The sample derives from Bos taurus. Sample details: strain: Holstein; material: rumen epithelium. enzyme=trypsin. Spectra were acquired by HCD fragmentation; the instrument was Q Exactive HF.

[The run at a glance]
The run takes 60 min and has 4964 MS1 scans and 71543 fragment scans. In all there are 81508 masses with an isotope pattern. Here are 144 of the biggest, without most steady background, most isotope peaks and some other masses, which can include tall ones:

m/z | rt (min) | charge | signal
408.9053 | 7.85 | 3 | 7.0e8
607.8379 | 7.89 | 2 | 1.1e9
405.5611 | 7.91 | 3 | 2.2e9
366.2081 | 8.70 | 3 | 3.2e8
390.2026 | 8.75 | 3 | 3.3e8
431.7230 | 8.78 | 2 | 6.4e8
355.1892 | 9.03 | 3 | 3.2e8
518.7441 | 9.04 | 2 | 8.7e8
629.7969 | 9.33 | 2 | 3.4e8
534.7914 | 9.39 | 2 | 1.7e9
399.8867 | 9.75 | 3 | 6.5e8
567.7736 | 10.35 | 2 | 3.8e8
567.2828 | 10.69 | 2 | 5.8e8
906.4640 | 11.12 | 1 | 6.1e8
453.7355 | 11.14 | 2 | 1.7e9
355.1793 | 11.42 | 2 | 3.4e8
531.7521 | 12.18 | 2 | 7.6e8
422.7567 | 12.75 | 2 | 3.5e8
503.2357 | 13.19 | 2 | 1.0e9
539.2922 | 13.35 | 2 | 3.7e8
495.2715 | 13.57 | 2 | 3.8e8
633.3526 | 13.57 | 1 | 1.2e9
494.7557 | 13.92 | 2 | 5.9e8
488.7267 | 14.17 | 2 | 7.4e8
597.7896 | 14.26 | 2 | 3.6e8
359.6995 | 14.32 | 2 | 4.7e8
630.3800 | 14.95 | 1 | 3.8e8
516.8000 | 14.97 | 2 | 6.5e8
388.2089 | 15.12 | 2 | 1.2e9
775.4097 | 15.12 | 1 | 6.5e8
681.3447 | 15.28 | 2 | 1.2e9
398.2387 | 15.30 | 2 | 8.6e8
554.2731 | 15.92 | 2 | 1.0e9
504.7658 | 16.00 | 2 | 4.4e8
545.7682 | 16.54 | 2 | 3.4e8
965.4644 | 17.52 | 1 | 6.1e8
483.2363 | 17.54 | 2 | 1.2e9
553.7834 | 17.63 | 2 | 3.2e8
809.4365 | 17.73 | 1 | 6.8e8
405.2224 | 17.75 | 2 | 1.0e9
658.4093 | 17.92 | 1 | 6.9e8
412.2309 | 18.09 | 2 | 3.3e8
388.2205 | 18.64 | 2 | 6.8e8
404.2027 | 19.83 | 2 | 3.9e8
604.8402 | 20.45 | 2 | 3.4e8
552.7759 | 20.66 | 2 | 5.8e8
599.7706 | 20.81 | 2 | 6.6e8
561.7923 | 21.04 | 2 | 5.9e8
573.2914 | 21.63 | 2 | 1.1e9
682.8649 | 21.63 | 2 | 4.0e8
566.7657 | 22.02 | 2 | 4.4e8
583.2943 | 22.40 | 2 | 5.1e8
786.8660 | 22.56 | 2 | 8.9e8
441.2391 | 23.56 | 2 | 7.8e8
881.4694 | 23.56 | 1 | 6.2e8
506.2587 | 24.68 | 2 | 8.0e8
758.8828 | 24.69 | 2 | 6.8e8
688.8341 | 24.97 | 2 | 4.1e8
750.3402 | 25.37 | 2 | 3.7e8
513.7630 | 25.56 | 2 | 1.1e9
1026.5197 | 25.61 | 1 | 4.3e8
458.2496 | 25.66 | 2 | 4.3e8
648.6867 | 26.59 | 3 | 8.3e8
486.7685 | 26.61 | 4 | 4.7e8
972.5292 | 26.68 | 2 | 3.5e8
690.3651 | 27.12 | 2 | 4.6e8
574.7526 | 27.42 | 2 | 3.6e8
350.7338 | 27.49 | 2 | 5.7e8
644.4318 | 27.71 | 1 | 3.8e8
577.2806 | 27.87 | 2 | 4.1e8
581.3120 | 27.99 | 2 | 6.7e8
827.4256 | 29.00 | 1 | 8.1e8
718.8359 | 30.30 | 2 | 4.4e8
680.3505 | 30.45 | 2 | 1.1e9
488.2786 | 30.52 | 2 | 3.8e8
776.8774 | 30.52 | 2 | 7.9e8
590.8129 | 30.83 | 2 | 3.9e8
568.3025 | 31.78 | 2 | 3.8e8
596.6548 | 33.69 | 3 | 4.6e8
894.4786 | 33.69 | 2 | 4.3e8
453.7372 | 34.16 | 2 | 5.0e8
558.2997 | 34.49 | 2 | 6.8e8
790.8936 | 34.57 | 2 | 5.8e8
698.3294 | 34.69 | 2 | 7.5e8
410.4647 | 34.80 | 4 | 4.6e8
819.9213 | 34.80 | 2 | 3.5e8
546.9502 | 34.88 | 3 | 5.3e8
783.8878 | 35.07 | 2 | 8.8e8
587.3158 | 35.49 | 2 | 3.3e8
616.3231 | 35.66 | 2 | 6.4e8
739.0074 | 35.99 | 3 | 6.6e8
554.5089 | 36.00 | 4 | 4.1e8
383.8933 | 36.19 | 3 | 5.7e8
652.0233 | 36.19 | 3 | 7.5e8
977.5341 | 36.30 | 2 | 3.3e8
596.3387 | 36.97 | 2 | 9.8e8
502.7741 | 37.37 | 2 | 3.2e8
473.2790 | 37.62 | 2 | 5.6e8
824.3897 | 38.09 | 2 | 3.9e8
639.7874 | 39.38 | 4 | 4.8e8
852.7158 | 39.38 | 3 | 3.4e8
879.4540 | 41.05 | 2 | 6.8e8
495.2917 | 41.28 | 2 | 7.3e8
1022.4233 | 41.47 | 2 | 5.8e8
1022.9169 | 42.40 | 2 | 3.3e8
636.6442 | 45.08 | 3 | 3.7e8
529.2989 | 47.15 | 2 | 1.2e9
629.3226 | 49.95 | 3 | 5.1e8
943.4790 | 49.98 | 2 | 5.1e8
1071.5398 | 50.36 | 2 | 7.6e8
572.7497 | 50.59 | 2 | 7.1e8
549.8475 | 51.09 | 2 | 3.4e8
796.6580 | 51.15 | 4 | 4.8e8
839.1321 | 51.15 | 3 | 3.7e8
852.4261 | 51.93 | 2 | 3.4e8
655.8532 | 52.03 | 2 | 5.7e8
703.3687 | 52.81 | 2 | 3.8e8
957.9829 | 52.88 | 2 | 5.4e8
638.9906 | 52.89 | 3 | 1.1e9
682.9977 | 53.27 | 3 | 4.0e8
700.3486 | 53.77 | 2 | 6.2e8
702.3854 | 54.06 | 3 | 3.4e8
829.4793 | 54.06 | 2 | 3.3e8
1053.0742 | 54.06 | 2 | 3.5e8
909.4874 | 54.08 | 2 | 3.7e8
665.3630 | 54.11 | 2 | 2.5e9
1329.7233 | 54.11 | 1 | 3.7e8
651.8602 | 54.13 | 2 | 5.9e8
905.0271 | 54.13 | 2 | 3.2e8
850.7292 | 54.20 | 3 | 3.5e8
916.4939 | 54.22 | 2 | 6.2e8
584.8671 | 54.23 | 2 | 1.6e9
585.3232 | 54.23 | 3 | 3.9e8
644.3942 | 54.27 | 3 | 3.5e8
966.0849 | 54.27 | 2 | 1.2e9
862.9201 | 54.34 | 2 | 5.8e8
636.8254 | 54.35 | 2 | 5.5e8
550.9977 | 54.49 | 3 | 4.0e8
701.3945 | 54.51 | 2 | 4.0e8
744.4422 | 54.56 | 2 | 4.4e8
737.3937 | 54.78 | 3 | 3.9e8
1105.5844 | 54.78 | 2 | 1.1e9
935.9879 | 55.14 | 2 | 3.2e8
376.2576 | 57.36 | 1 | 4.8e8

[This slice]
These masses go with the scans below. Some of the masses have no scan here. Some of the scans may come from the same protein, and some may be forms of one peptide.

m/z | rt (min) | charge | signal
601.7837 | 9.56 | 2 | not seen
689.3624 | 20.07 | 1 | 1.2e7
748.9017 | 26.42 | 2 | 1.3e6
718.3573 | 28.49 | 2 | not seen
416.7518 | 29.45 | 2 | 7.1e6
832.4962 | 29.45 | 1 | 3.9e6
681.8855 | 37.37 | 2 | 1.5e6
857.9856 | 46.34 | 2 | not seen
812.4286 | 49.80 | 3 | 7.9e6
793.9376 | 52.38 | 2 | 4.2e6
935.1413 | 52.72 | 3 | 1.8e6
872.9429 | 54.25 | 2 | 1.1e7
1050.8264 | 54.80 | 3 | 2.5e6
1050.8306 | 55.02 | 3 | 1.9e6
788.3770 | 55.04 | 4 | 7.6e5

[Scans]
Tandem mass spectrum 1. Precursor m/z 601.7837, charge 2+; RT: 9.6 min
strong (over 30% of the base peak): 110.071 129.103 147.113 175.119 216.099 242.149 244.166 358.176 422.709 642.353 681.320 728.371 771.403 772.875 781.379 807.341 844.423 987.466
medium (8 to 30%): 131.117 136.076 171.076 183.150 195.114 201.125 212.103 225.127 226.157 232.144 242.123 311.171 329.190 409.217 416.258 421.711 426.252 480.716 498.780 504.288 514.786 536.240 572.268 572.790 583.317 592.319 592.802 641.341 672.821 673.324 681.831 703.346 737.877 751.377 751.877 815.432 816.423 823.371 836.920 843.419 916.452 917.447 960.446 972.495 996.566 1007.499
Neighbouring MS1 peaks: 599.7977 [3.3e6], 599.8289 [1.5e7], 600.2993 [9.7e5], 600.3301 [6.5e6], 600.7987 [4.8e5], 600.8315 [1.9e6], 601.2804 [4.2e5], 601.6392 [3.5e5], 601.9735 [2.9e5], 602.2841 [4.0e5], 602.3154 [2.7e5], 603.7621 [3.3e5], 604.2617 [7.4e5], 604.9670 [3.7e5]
Ion assignments: y1 (175.119), y2 (232.144), y3 (329.190), y4 (426.252), y7 (641.341), y8 (728.371), y11 (987.466), b2 (216.099), y4-NH3 (409.217)
Ranked matches:
1) SQAGMSSGAPPGR 0.99
Source protein: Nuclear mitotic apparatus protein 1 (NUMA1, A0ABI0P0E9)

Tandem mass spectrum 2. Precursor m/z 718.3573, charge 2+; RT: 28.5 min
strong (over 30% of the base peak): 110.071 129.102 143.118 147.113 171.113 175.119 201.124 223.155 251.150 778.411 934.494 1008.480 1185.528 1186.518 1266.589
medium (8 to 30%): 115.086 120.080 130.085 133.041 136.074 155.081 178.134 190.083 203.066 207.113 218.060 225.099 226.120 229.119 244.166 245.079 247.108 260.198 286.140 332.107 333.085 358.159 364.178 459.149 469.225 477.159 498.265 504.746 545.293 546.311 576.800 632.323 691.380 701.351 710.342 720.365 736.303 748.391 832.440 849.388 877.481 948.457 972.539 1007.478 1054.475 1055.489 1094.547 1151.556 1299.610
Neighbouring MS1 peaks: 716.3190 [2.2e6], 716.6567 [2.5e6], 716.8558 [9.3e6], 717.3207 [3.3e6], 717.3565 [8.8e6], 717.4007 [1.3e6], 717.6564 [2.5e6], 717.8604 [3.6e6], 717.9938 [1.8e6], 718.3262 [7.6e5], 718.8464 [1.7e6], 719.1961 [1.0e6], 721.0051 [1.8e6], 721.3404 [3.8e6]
Ion assignments: y1 (147.113), y2 (260.198), y6 (691.380), y7 (778.411), y8 (877.481), y9 (934.494), y11 (1151.556), b2 (171.113), y1-H2O (129.102), y1-NH3 (130.085), a2 (143.118), Imm-C(cam) (133.041)
Ranked matches:
1) AVNGC[Carbamidomethyl]GVSC[Carbamidomethyl]SALLK 0.99
Source protein: Lysozyme C, tracheal isozyme (Q27996)

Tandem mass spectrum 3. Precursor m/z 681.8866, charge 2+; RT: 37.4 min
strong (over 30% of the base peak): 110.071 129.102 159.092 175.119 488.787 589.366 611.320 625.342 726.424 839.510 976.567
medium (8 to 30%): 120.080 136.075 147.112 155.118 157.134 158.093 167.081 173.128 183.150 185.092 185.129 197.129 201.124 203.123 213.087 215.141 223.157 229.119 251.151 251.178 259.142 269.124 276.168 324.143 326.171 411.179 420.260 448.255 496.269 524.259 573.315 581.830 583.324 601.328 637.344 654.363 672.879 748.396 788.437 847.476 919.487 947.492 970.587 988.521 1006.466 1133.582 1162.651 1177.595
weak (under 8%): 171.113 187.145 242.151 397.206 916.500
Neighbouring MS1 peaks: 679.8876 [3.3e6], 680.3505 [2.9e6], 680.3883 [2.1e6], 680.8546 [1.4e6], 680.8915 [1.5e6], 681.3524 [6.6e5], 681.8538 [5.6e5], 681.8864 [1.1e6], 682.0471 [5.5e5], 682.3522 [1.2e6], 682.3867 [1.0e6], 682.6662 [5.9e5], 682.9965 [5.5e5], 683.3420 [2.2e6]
Ion assignments: y1 (175.119), y2 (276.168), y5 (589.366), y6 (726.424), y7 (839.510), y7(2+) (420.260), y8 (976.567), y8(2+) (488.787), y9 (1162.651), y9(2+) (581.830), y10(2+) (625.342), b2 (201.124), b4 (524.259), b5 (637.344), y1-NH3 (158.093), y2-NH3 (259.142), y9-NH3(2+) (573.315), a2 (173.128), a4 (496.269), precursor-H2O(2+) (672.879), internal LT-CO (187.145), internal LT-H2O (197.129), internal LT (215.141), internal HL-CO (223.157), internal HL (251.151), internal WH (324.143), internal SWH (411.179), Imm-H (110.071), Imm-W (159.092)
Ranked matches:
1) ISWHLHSLLTR 0.99
Source protein: Delta(3,5)-Delta(2,4)-dienoyl-CoA isomerase, mitochondrial (ECH1, A0A3Q1LZE5)

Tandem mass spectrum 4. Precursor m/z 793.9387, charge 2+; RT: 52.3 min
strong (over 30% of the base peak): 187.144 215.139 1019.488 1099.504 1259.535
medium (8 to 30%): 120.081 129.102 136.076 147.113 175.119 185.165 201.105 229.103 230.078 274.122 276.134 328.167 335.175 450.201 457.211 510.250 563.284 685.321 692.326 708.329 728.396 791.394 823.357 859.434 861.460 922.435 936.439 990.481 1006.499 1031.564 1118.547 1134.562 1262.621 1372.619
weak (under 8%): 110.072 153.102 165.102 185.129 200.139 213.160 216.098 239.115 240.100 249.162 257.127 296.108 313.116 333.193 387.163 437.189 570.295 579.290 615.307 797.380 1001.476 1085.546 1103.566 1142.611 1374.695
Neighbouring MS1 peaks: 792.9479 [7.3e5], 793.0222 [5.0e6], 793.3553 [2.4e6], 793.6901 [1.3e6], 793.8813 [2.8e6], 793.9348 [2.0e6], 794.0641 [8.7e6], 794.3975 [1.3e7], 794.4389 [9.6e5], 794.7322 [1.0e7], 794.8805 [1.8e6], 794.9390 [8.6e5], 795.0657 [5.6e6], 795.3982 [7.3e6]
Ion assignments: y1 (147.113), y2 (333.193), y7 (861.460), y9 (1031.564), y12 (1374.695), b2 (213.160), y1-H2O (129.102), y10-NH3 (1142.611), y13-H2O(2+) (728.396), a2 (185.165)
Ranked matches:
1) IVSQQGITAWVAWK 0.45
2) IVSQQGLTAWVAWK 0.45
Source protein: Lysozyme C, tracheal isozyme (Q27996)

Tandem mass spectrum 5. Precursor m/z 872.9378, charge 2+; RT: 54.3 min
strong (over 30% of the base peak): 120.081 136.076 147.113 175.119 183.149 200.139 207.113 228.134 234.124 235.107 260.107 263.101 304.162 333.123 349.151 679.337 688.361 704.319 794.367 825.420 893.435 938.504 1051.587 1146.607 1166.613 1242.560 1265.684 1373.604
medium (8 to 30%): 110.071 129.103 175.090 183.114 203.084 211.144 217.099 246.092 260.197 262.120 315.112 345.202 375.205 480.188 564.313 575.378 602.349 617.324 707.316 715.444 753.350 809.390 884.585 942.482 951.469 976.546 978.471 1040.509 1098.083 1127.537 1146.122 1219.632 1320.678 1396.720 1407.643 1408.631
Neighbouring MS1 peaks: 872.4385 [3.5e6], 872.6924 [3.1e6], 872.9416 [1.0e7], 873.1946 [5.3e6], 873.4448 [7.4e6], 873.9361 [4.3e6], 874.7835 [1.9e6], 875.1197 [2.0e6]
Ion assignments: y1 (175.119), y2 (304.162), y5 (617.324), y6 (688.361), y7 (825.420), y8 (938.504), y9 (1051.587), y10 (1166.613), y11 (1265.684), y12 (1396.720), b2 (235.107), b3 (349.151), b4 (480.188), b2-H2O (217.099), a2 (207.113), internal NM (246.092), Imm-H (110.071), Imm-Y (136.076)
Ranked matches:
1) AYNMVDIIHAVVDER 0.99
Source protein: Propionyl-CoA carboxylase beta chain, mitochondrial (PCCB, Q2TBR0)
Apparently also in the isolation window: MSNINFLNFDPPIEEFHQHYEPLVTTLIK (4+), giving y1 (147.113), y2 (260.197), b3 (333.123), y5 (575.378), b6 (707.316), y8 (884.585)

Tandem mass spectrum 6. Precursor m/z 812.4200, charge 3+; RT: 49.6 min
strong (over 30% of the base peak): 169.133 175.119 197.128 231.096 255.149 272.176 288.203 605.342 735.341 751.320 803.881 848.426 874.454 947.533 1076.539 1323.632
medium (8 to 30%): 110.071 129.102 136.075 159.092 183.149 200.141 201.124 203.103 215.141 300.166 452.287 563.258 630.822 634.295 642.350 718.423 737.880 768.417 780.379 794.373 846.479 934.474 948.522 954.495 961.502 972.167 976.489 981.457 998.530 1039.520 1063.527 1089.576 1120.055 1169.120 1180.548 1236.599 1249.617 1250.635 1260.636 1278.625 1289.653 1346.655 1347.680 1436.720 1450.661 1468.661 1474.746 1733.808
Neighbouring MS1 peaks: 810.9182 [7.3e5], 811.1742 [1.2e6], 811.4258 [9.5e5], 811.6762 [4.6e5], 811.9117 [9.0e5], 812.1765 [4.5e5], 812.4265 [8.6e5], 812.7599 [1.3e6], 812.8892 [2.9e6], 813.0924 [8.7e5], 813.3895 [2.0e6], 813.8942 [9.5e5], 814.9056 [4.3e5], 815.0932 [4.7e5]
Ion assignments: y1 (175.119), y2 (288.203), y4 (563.258), y5 (634.295), y6 (735.341), y7 (848.426), y8 (961.502), y9 (1076.539), y12 (1289.653), y13 (1346.655), y17 (1733.808), y21(2+) (1063.527), y22(2+) (1120.055), b2 (197.128), b5 (452.287), b10 (976.489), b11 (1089.576), b14 (1260.636), b14(2+) (630.822), b16 (1474.746), b16(2+) (737.880), a2 (169.133), Imm-H (110.071)
Ranked matches:
1) PVIAAIHGGC[Carbamidomethyl]IGGGVDLITAC[Carbamidomethyl]DIR 0.99
Source protein: Delta(3,5)-Delta(2,4)-dienoyl-CoA isomerase, mitochondrial (ECH1, A0A3Q1LZE5)

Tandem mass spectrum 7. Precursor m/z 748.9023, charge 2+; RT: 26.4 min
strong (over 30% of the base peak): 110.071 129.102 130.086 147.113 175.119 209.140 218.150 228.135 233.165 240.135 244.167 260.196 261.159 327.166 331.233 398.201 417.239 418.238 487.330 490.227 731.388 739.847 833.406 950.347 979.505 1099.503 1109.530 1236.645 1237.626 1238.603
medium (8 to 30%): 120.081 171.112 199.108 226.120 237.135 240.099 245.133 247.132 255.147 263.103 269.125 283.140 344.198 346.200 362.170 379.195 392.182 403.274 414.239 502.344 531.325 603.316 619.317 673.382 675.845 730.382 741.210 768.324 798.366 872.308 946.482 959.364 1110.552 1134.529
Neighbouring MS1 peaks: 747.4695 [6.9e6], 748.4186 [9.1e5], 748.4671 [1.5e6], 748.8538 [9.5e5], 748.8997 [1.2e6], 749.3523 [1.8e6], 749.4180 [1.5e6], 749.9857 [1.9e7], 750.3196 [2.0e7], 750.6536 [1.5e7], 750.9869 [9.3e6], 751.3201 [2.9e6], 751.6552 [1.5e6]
Ion assignments: y1 (147.113), y2 (260.196), y8 (979.505), y10 (1236.645), b2 (261.159), b9 (1109.530), b10 (1237.626), b10(2+) (619.317), b11(2+) (675.845), y1-H2O (129.102), y1-NH3 (130.086), a2 (233.165), Imm-F (120.081)
Ranked matches:
1) FIEKPEDLDKLK and a sodium ion in place of a proton (+21.982 Da), position not fixed by the fragments 0.40
2) something else 0.60
Source protein: Glutathione S-transferase A1 (GSTA1, Q28035), if the peptide is right

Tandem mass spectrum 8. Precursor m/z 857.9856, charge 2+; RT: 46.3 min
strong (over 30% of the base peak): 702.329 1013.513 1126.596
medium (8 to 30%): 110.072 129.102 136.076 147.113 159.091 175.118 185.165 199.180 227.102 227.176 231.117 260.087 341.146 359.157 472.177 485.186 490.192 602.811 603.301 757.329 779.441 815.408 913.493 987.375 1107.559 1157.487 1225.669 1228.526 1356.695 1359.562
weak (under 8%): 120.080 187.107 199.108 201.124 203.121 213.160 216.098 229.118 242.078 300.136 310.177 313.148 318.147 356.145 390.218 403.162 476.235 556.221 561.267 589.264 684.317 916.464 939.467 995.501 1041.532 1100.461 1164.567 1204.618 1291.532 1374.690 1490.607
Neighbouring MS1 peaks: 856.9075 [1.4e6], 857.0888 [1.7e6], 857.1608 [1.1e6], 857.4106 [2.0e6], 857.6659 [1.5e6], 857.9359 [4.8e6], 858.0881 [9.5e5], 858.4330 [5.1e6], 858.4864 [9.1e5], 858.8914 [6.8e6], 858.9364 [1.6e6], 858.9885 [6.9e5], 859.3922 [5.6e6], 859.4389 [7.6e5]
Ion assignments: y1 (147.113), y12 (1374.690), y1-H2O (129.102), y12-H2O (1356.695), Imm-W (159.091)
Ranked matches:
1) KIVSQQGITAWVAWK 0.30
2) KIVSQQGLTAWVAWK 0.30
3) something else 0.40
Source protein: Lysozyme C, tracheal isozyme (Q27996), if the peptide is right
Apparently also in the isolation window: LLMMAGIDDC[Carbamidomethyl]YTSAR (2+), giving y1 (175.118), b2 (227.176), y6 (757.329), y9 (1100.461), y10 (1157.487), y11 (1228.526), y12 (1359.562), y13 (1490.607)

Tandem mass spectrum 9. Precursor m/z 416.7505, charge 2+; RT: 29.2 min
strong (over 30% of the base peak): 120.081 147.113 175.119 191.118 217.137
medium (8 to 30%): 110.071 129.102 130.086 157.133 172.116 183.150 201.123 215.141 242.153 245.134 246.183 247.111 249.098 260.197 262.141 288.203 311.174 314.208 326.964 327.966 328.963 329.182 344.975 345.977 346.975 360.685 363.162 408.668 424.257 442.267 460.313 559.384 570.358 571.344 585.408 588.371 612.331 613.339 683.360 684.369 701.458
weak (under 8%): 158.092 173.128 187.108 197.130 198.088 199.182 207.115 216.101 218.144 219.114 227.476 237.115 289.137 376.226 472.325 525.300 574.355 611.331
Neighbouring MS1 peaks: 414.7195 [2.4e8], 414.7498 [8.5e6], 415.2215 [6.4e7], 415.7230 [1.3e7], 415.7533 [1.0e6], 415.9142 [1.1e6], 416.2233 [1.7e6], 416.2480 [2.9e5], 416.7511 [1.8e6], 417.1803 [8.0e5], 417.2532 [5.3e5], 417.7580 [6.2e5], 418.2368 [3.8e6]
Ion assignments: y1 (147.113), y2 (260.197), y4 (460.313), y5 (588.371), y6 (701.458), b2 (245.134), y1-H2O (129.102), y1-NH3 (130.086), y5-H2O (570.358), y5-NH3 (571.344), a2 (217.137), internal LQS-H2O (311.174), internal SLI (314.208), internal LQS (329.182), internal LQSL (442.267)
Ranked matches:
1) MLQSLIK 0.99
Source protein: ATP synthase F(0) complex subunit j, mitochondrial (ATP5MJ, P14790)

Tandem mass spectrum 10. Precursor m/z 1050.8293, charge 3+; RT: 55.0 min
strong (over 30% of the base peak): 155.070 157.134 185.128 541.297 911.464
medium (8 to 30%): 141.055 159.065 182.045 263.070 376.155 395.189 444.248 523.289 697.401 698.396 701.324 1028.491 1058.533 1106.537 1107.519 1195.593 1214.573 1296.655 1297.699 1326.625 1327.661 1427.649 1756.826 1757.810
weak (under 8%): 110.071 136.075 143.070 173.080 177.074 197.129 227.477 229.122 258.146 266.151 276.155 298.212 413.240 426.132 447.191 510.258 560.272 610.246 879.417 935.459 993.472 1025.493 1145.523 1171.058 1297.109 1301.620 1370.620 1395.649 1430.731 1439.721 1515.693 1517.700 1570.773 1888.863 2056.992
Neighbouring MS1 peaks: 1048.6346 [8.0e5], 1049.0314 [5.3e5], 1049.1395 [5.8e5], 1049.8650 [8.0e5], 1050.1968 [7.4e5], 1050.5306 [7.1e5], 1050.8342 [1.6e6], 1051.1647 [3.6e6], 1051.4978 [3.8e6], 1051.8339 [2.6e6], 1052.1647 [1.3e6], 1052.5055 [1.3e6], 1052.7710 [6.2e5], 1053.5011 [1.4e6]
Ion assignments: y2 (276.155), y4 (444.248), y5 (541.297), y6 (701.324), y8 (911.464), y9 (1058.533), y10 (1195.593), y11 (1326.625), y12 (1439.721), y13 (1570.773), y15 (1756.826), y16(2+) (935.459), y18(2+) (1028.491), y20(2+) (1106.537), y21(2+) (1171.058), y22(2+) (1214.573), b2 (185.128), b3 (298.212), b4 (413.240), b5 (560.272), y2-H2O (258.146), y5-H2O (523.289), a2 (157.134), internal DM[Oxidation] (263.070), internal PPA (266.151), internal IDM[Oxidation] (376.155), internal DM[Oxidation]Y (426.132), Imm-H (110.071), Imm-Y (136.075)
Ranked matches:
1) ALIDM[Oxidation]YSEGVADLGEMIMHFPLC[Carbamidomethyl]PPAEK 0.99
Source protein: Glutathione S-transferase A1 (GSTA1, Q28035)

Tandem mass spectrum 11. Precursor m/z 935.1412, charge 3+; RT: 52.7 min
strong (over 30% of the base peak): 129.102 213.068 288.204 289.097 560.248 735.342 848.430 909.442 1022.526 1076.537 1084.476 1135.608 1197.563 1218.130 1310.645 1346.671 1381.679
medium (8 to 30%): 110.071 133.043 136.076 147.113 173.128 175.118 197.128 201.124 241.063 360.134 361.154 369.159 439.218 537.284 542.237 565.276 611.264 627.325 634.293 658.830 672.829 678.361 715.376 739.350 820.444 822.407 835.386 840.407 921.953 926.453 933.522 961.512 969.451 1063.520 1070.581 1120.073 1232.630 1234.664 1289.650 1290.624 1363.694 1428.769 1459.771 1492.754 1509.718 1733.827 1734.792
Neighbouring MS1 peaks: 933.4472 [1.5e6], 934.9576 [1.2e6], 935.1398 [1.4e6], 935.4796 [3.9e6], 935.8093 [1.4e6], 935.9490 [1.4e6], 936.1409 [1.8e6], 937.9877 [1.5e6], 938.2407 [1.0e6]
Compared with scan 6, the neutral mass is about 368.16 Da heavier. Shared peaks include that scan's y7, y8, y9, y12, y13, y17, y21(2+) and y22(2+). Moved by the same mass, divided by the ion's charge: that scan's b5 to 820.444 (b8 here), b16(2+) to 921.953 (b19(2+) here).
Ion assignments: y1 (175.118), y2 (288.204), y5 (634.293), y6 (735.342), y7 (848.430), y8 (961.512), y9 (1076.537), y11 (1232.630), y12 (1289.650), y13 (1346.671), y17 (1733.827), y21(2+) (1063.520), y22(2+) (1120.073), y24(2+) (1218.130), b2 (241.063), b3 (369.159), b5 (565.276), b6 (678.361), b8 (820.444), b9 (933.522), b10 (1070.581), b13(2+) (672.829), b19(2+) (921.953), a2 (213.068), a5 (537.284), internal PV (197.128), Imm-H (110.071), Imm-C(cam) (133.043)
Ranked matches:
1) C[Pyro-carbamidomethyl]PKPVIAAIHGGC[Carbamidomethyl]IGGGVDLITAC[Carbamidomethyl]DIR 0.75
2) something else 0.25
Source protein: Delta(3,5)-Delta(2,4)-dienoyl-CoA isomerase, mitochondrial (ECH1, A0A3Q1LZE5), if the peptide is right

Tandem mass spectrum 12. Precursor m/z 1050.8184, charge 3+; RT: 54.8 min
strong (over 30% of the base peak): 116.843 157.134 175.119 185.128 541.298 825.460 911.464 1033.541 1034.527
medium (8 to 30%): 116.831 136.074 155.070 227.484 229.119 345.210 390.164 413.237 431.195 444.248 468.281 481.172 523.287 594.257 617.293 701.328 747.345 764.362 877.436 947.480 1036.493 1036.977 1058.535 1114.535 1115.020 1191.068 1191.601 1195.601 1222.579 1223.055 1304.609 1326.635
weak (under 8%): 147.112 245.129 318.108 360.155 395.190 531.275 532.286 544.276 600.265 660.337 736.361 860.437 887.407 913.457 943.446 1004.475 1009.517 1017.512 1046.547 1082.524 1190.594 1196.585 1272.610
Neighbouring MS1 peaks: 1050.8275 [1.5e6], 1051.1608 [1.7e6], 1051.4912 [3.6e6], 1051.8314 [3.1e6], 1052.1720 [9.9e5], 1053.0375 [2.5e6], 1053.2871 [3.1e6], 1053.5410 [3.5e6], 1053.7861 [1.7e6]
The same precursor as scan 10 and at about the same time. A modification may sit on another residue here, which would move the fragments between the two sites. The peaks in common include that scan's b4, y4, y5, y6, y8, y9, y10 and y11.
Ion assignments: y1 (147.112), y4 (444.248), y5 (541.298), y6 (701.328), y8 (911.464), y9 (1058.535), y10 (1195.601), y11 (1326.635), y16(2+) (943.446), y18(2+) (1036.493), y20(2+) (1114.535), y22(2+) (1222.579), b2 (185.128), b4 (413.237), b5 (544.276), y5-H2O (523.287), a2 (157.134), internal PPAE (395.190), Imm-Y (136.074)
Ranked matches:
1) ALIDMYSEGVADLGEM[Oxidation]IMHFPLC[Carbamidomethyl]PPAEK 0.85
2) ALIDMYSEGVADLGEMIM[Oxidation]HFPLC[Carbamidomethyl]PPAEK 0.05
Source protein: Glutathione S-transferase A1 (GSTA1, Q28035)

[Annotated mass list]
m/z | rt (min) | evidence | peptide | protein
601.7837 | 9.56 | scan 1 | SQAGMSSGAPPGR | NUMA1
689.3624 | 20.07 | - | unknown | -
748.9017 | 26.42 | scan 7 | FIEKPEDLDKLK and a sodium ion in place of a proton (+21.982 Da), position not fixed by the fragments (only a guess) | GSTA1, if the peptide is right
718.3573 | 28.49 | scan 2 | AVNGC[Carbamidomethyl]GVSC[Carbamidomethyl]SALLK | Lysozyme C, tracheal isozyme (Q27996)
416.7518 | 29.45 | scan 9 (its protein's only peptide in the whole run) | MLQSLIK | ATP5MJ (rests on one peptide)
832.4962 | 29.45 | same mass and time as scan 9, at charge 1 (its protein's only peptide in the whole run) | MLQSLIK | ATP5MJ (rests on one peptide)
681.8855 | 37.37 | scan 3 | ISWHLHSLLTR | ECH1
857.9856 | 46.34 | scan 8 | KIVSQQGITAWVAWK (only a guess) | Lysozyme C, tracheal isozyme (Q27996), if the peptide is right
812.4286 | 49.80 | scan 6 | PVIAAIHGGC[Carbamidomethyl]IGGGVDLITAC[Carbamidomethyl]DIR | ECH1
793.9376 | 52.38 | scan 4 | IVSQQGITAWVAWK (I or L uncertain) | Lysozyme C, tracheal isozyme (Q27996)
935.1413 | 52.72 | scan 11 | C[Pyro-carbamidomethyl]PKPVIAAIHGGC[Carbamidomethyl]IGGGVDLITAC[Carbamidomethyl]DIR (uncertain) | ECH1, if the peptide is right
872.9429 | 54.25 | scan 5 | AYNMVDIIHAVVDER | PCCB
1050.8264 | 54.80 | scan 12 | ALIDMYSEGVADLGEM[Oxidation]IMHFPLC[Carbamidomethyl]PPAEK (site uncertain) | GSTA1
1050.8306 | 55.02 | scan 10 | ALIDM[Oxidation]YSEGVADLGEMIMHFPLC[Carbamidomethyl]PPAEK | GSTA1
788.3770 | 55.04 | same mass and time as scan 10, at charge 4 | ALIDM[Oxidation]YSEGVADLGEMIMHFPLC[Carbamidomethyl]PPAEK | GSTA1

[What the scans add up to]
- Scans 2 and 4: 2 peptides of Lysozyme C, tracheal isozyme (Q27996). These scans cover residues 91-104 and 117-130 of its 147 residues. Scan 8 may belong here too.
- Scans 3 and 6: 2 peptides of Delta(3,5)-Delta(2,4)-dienoyl-CoA isomerase, mitochondrial (ECH1, A0A3Q1LZE5). These scans cover residues 202-212 and 226-249 of its 392 residues. Scan 11 may belong here too.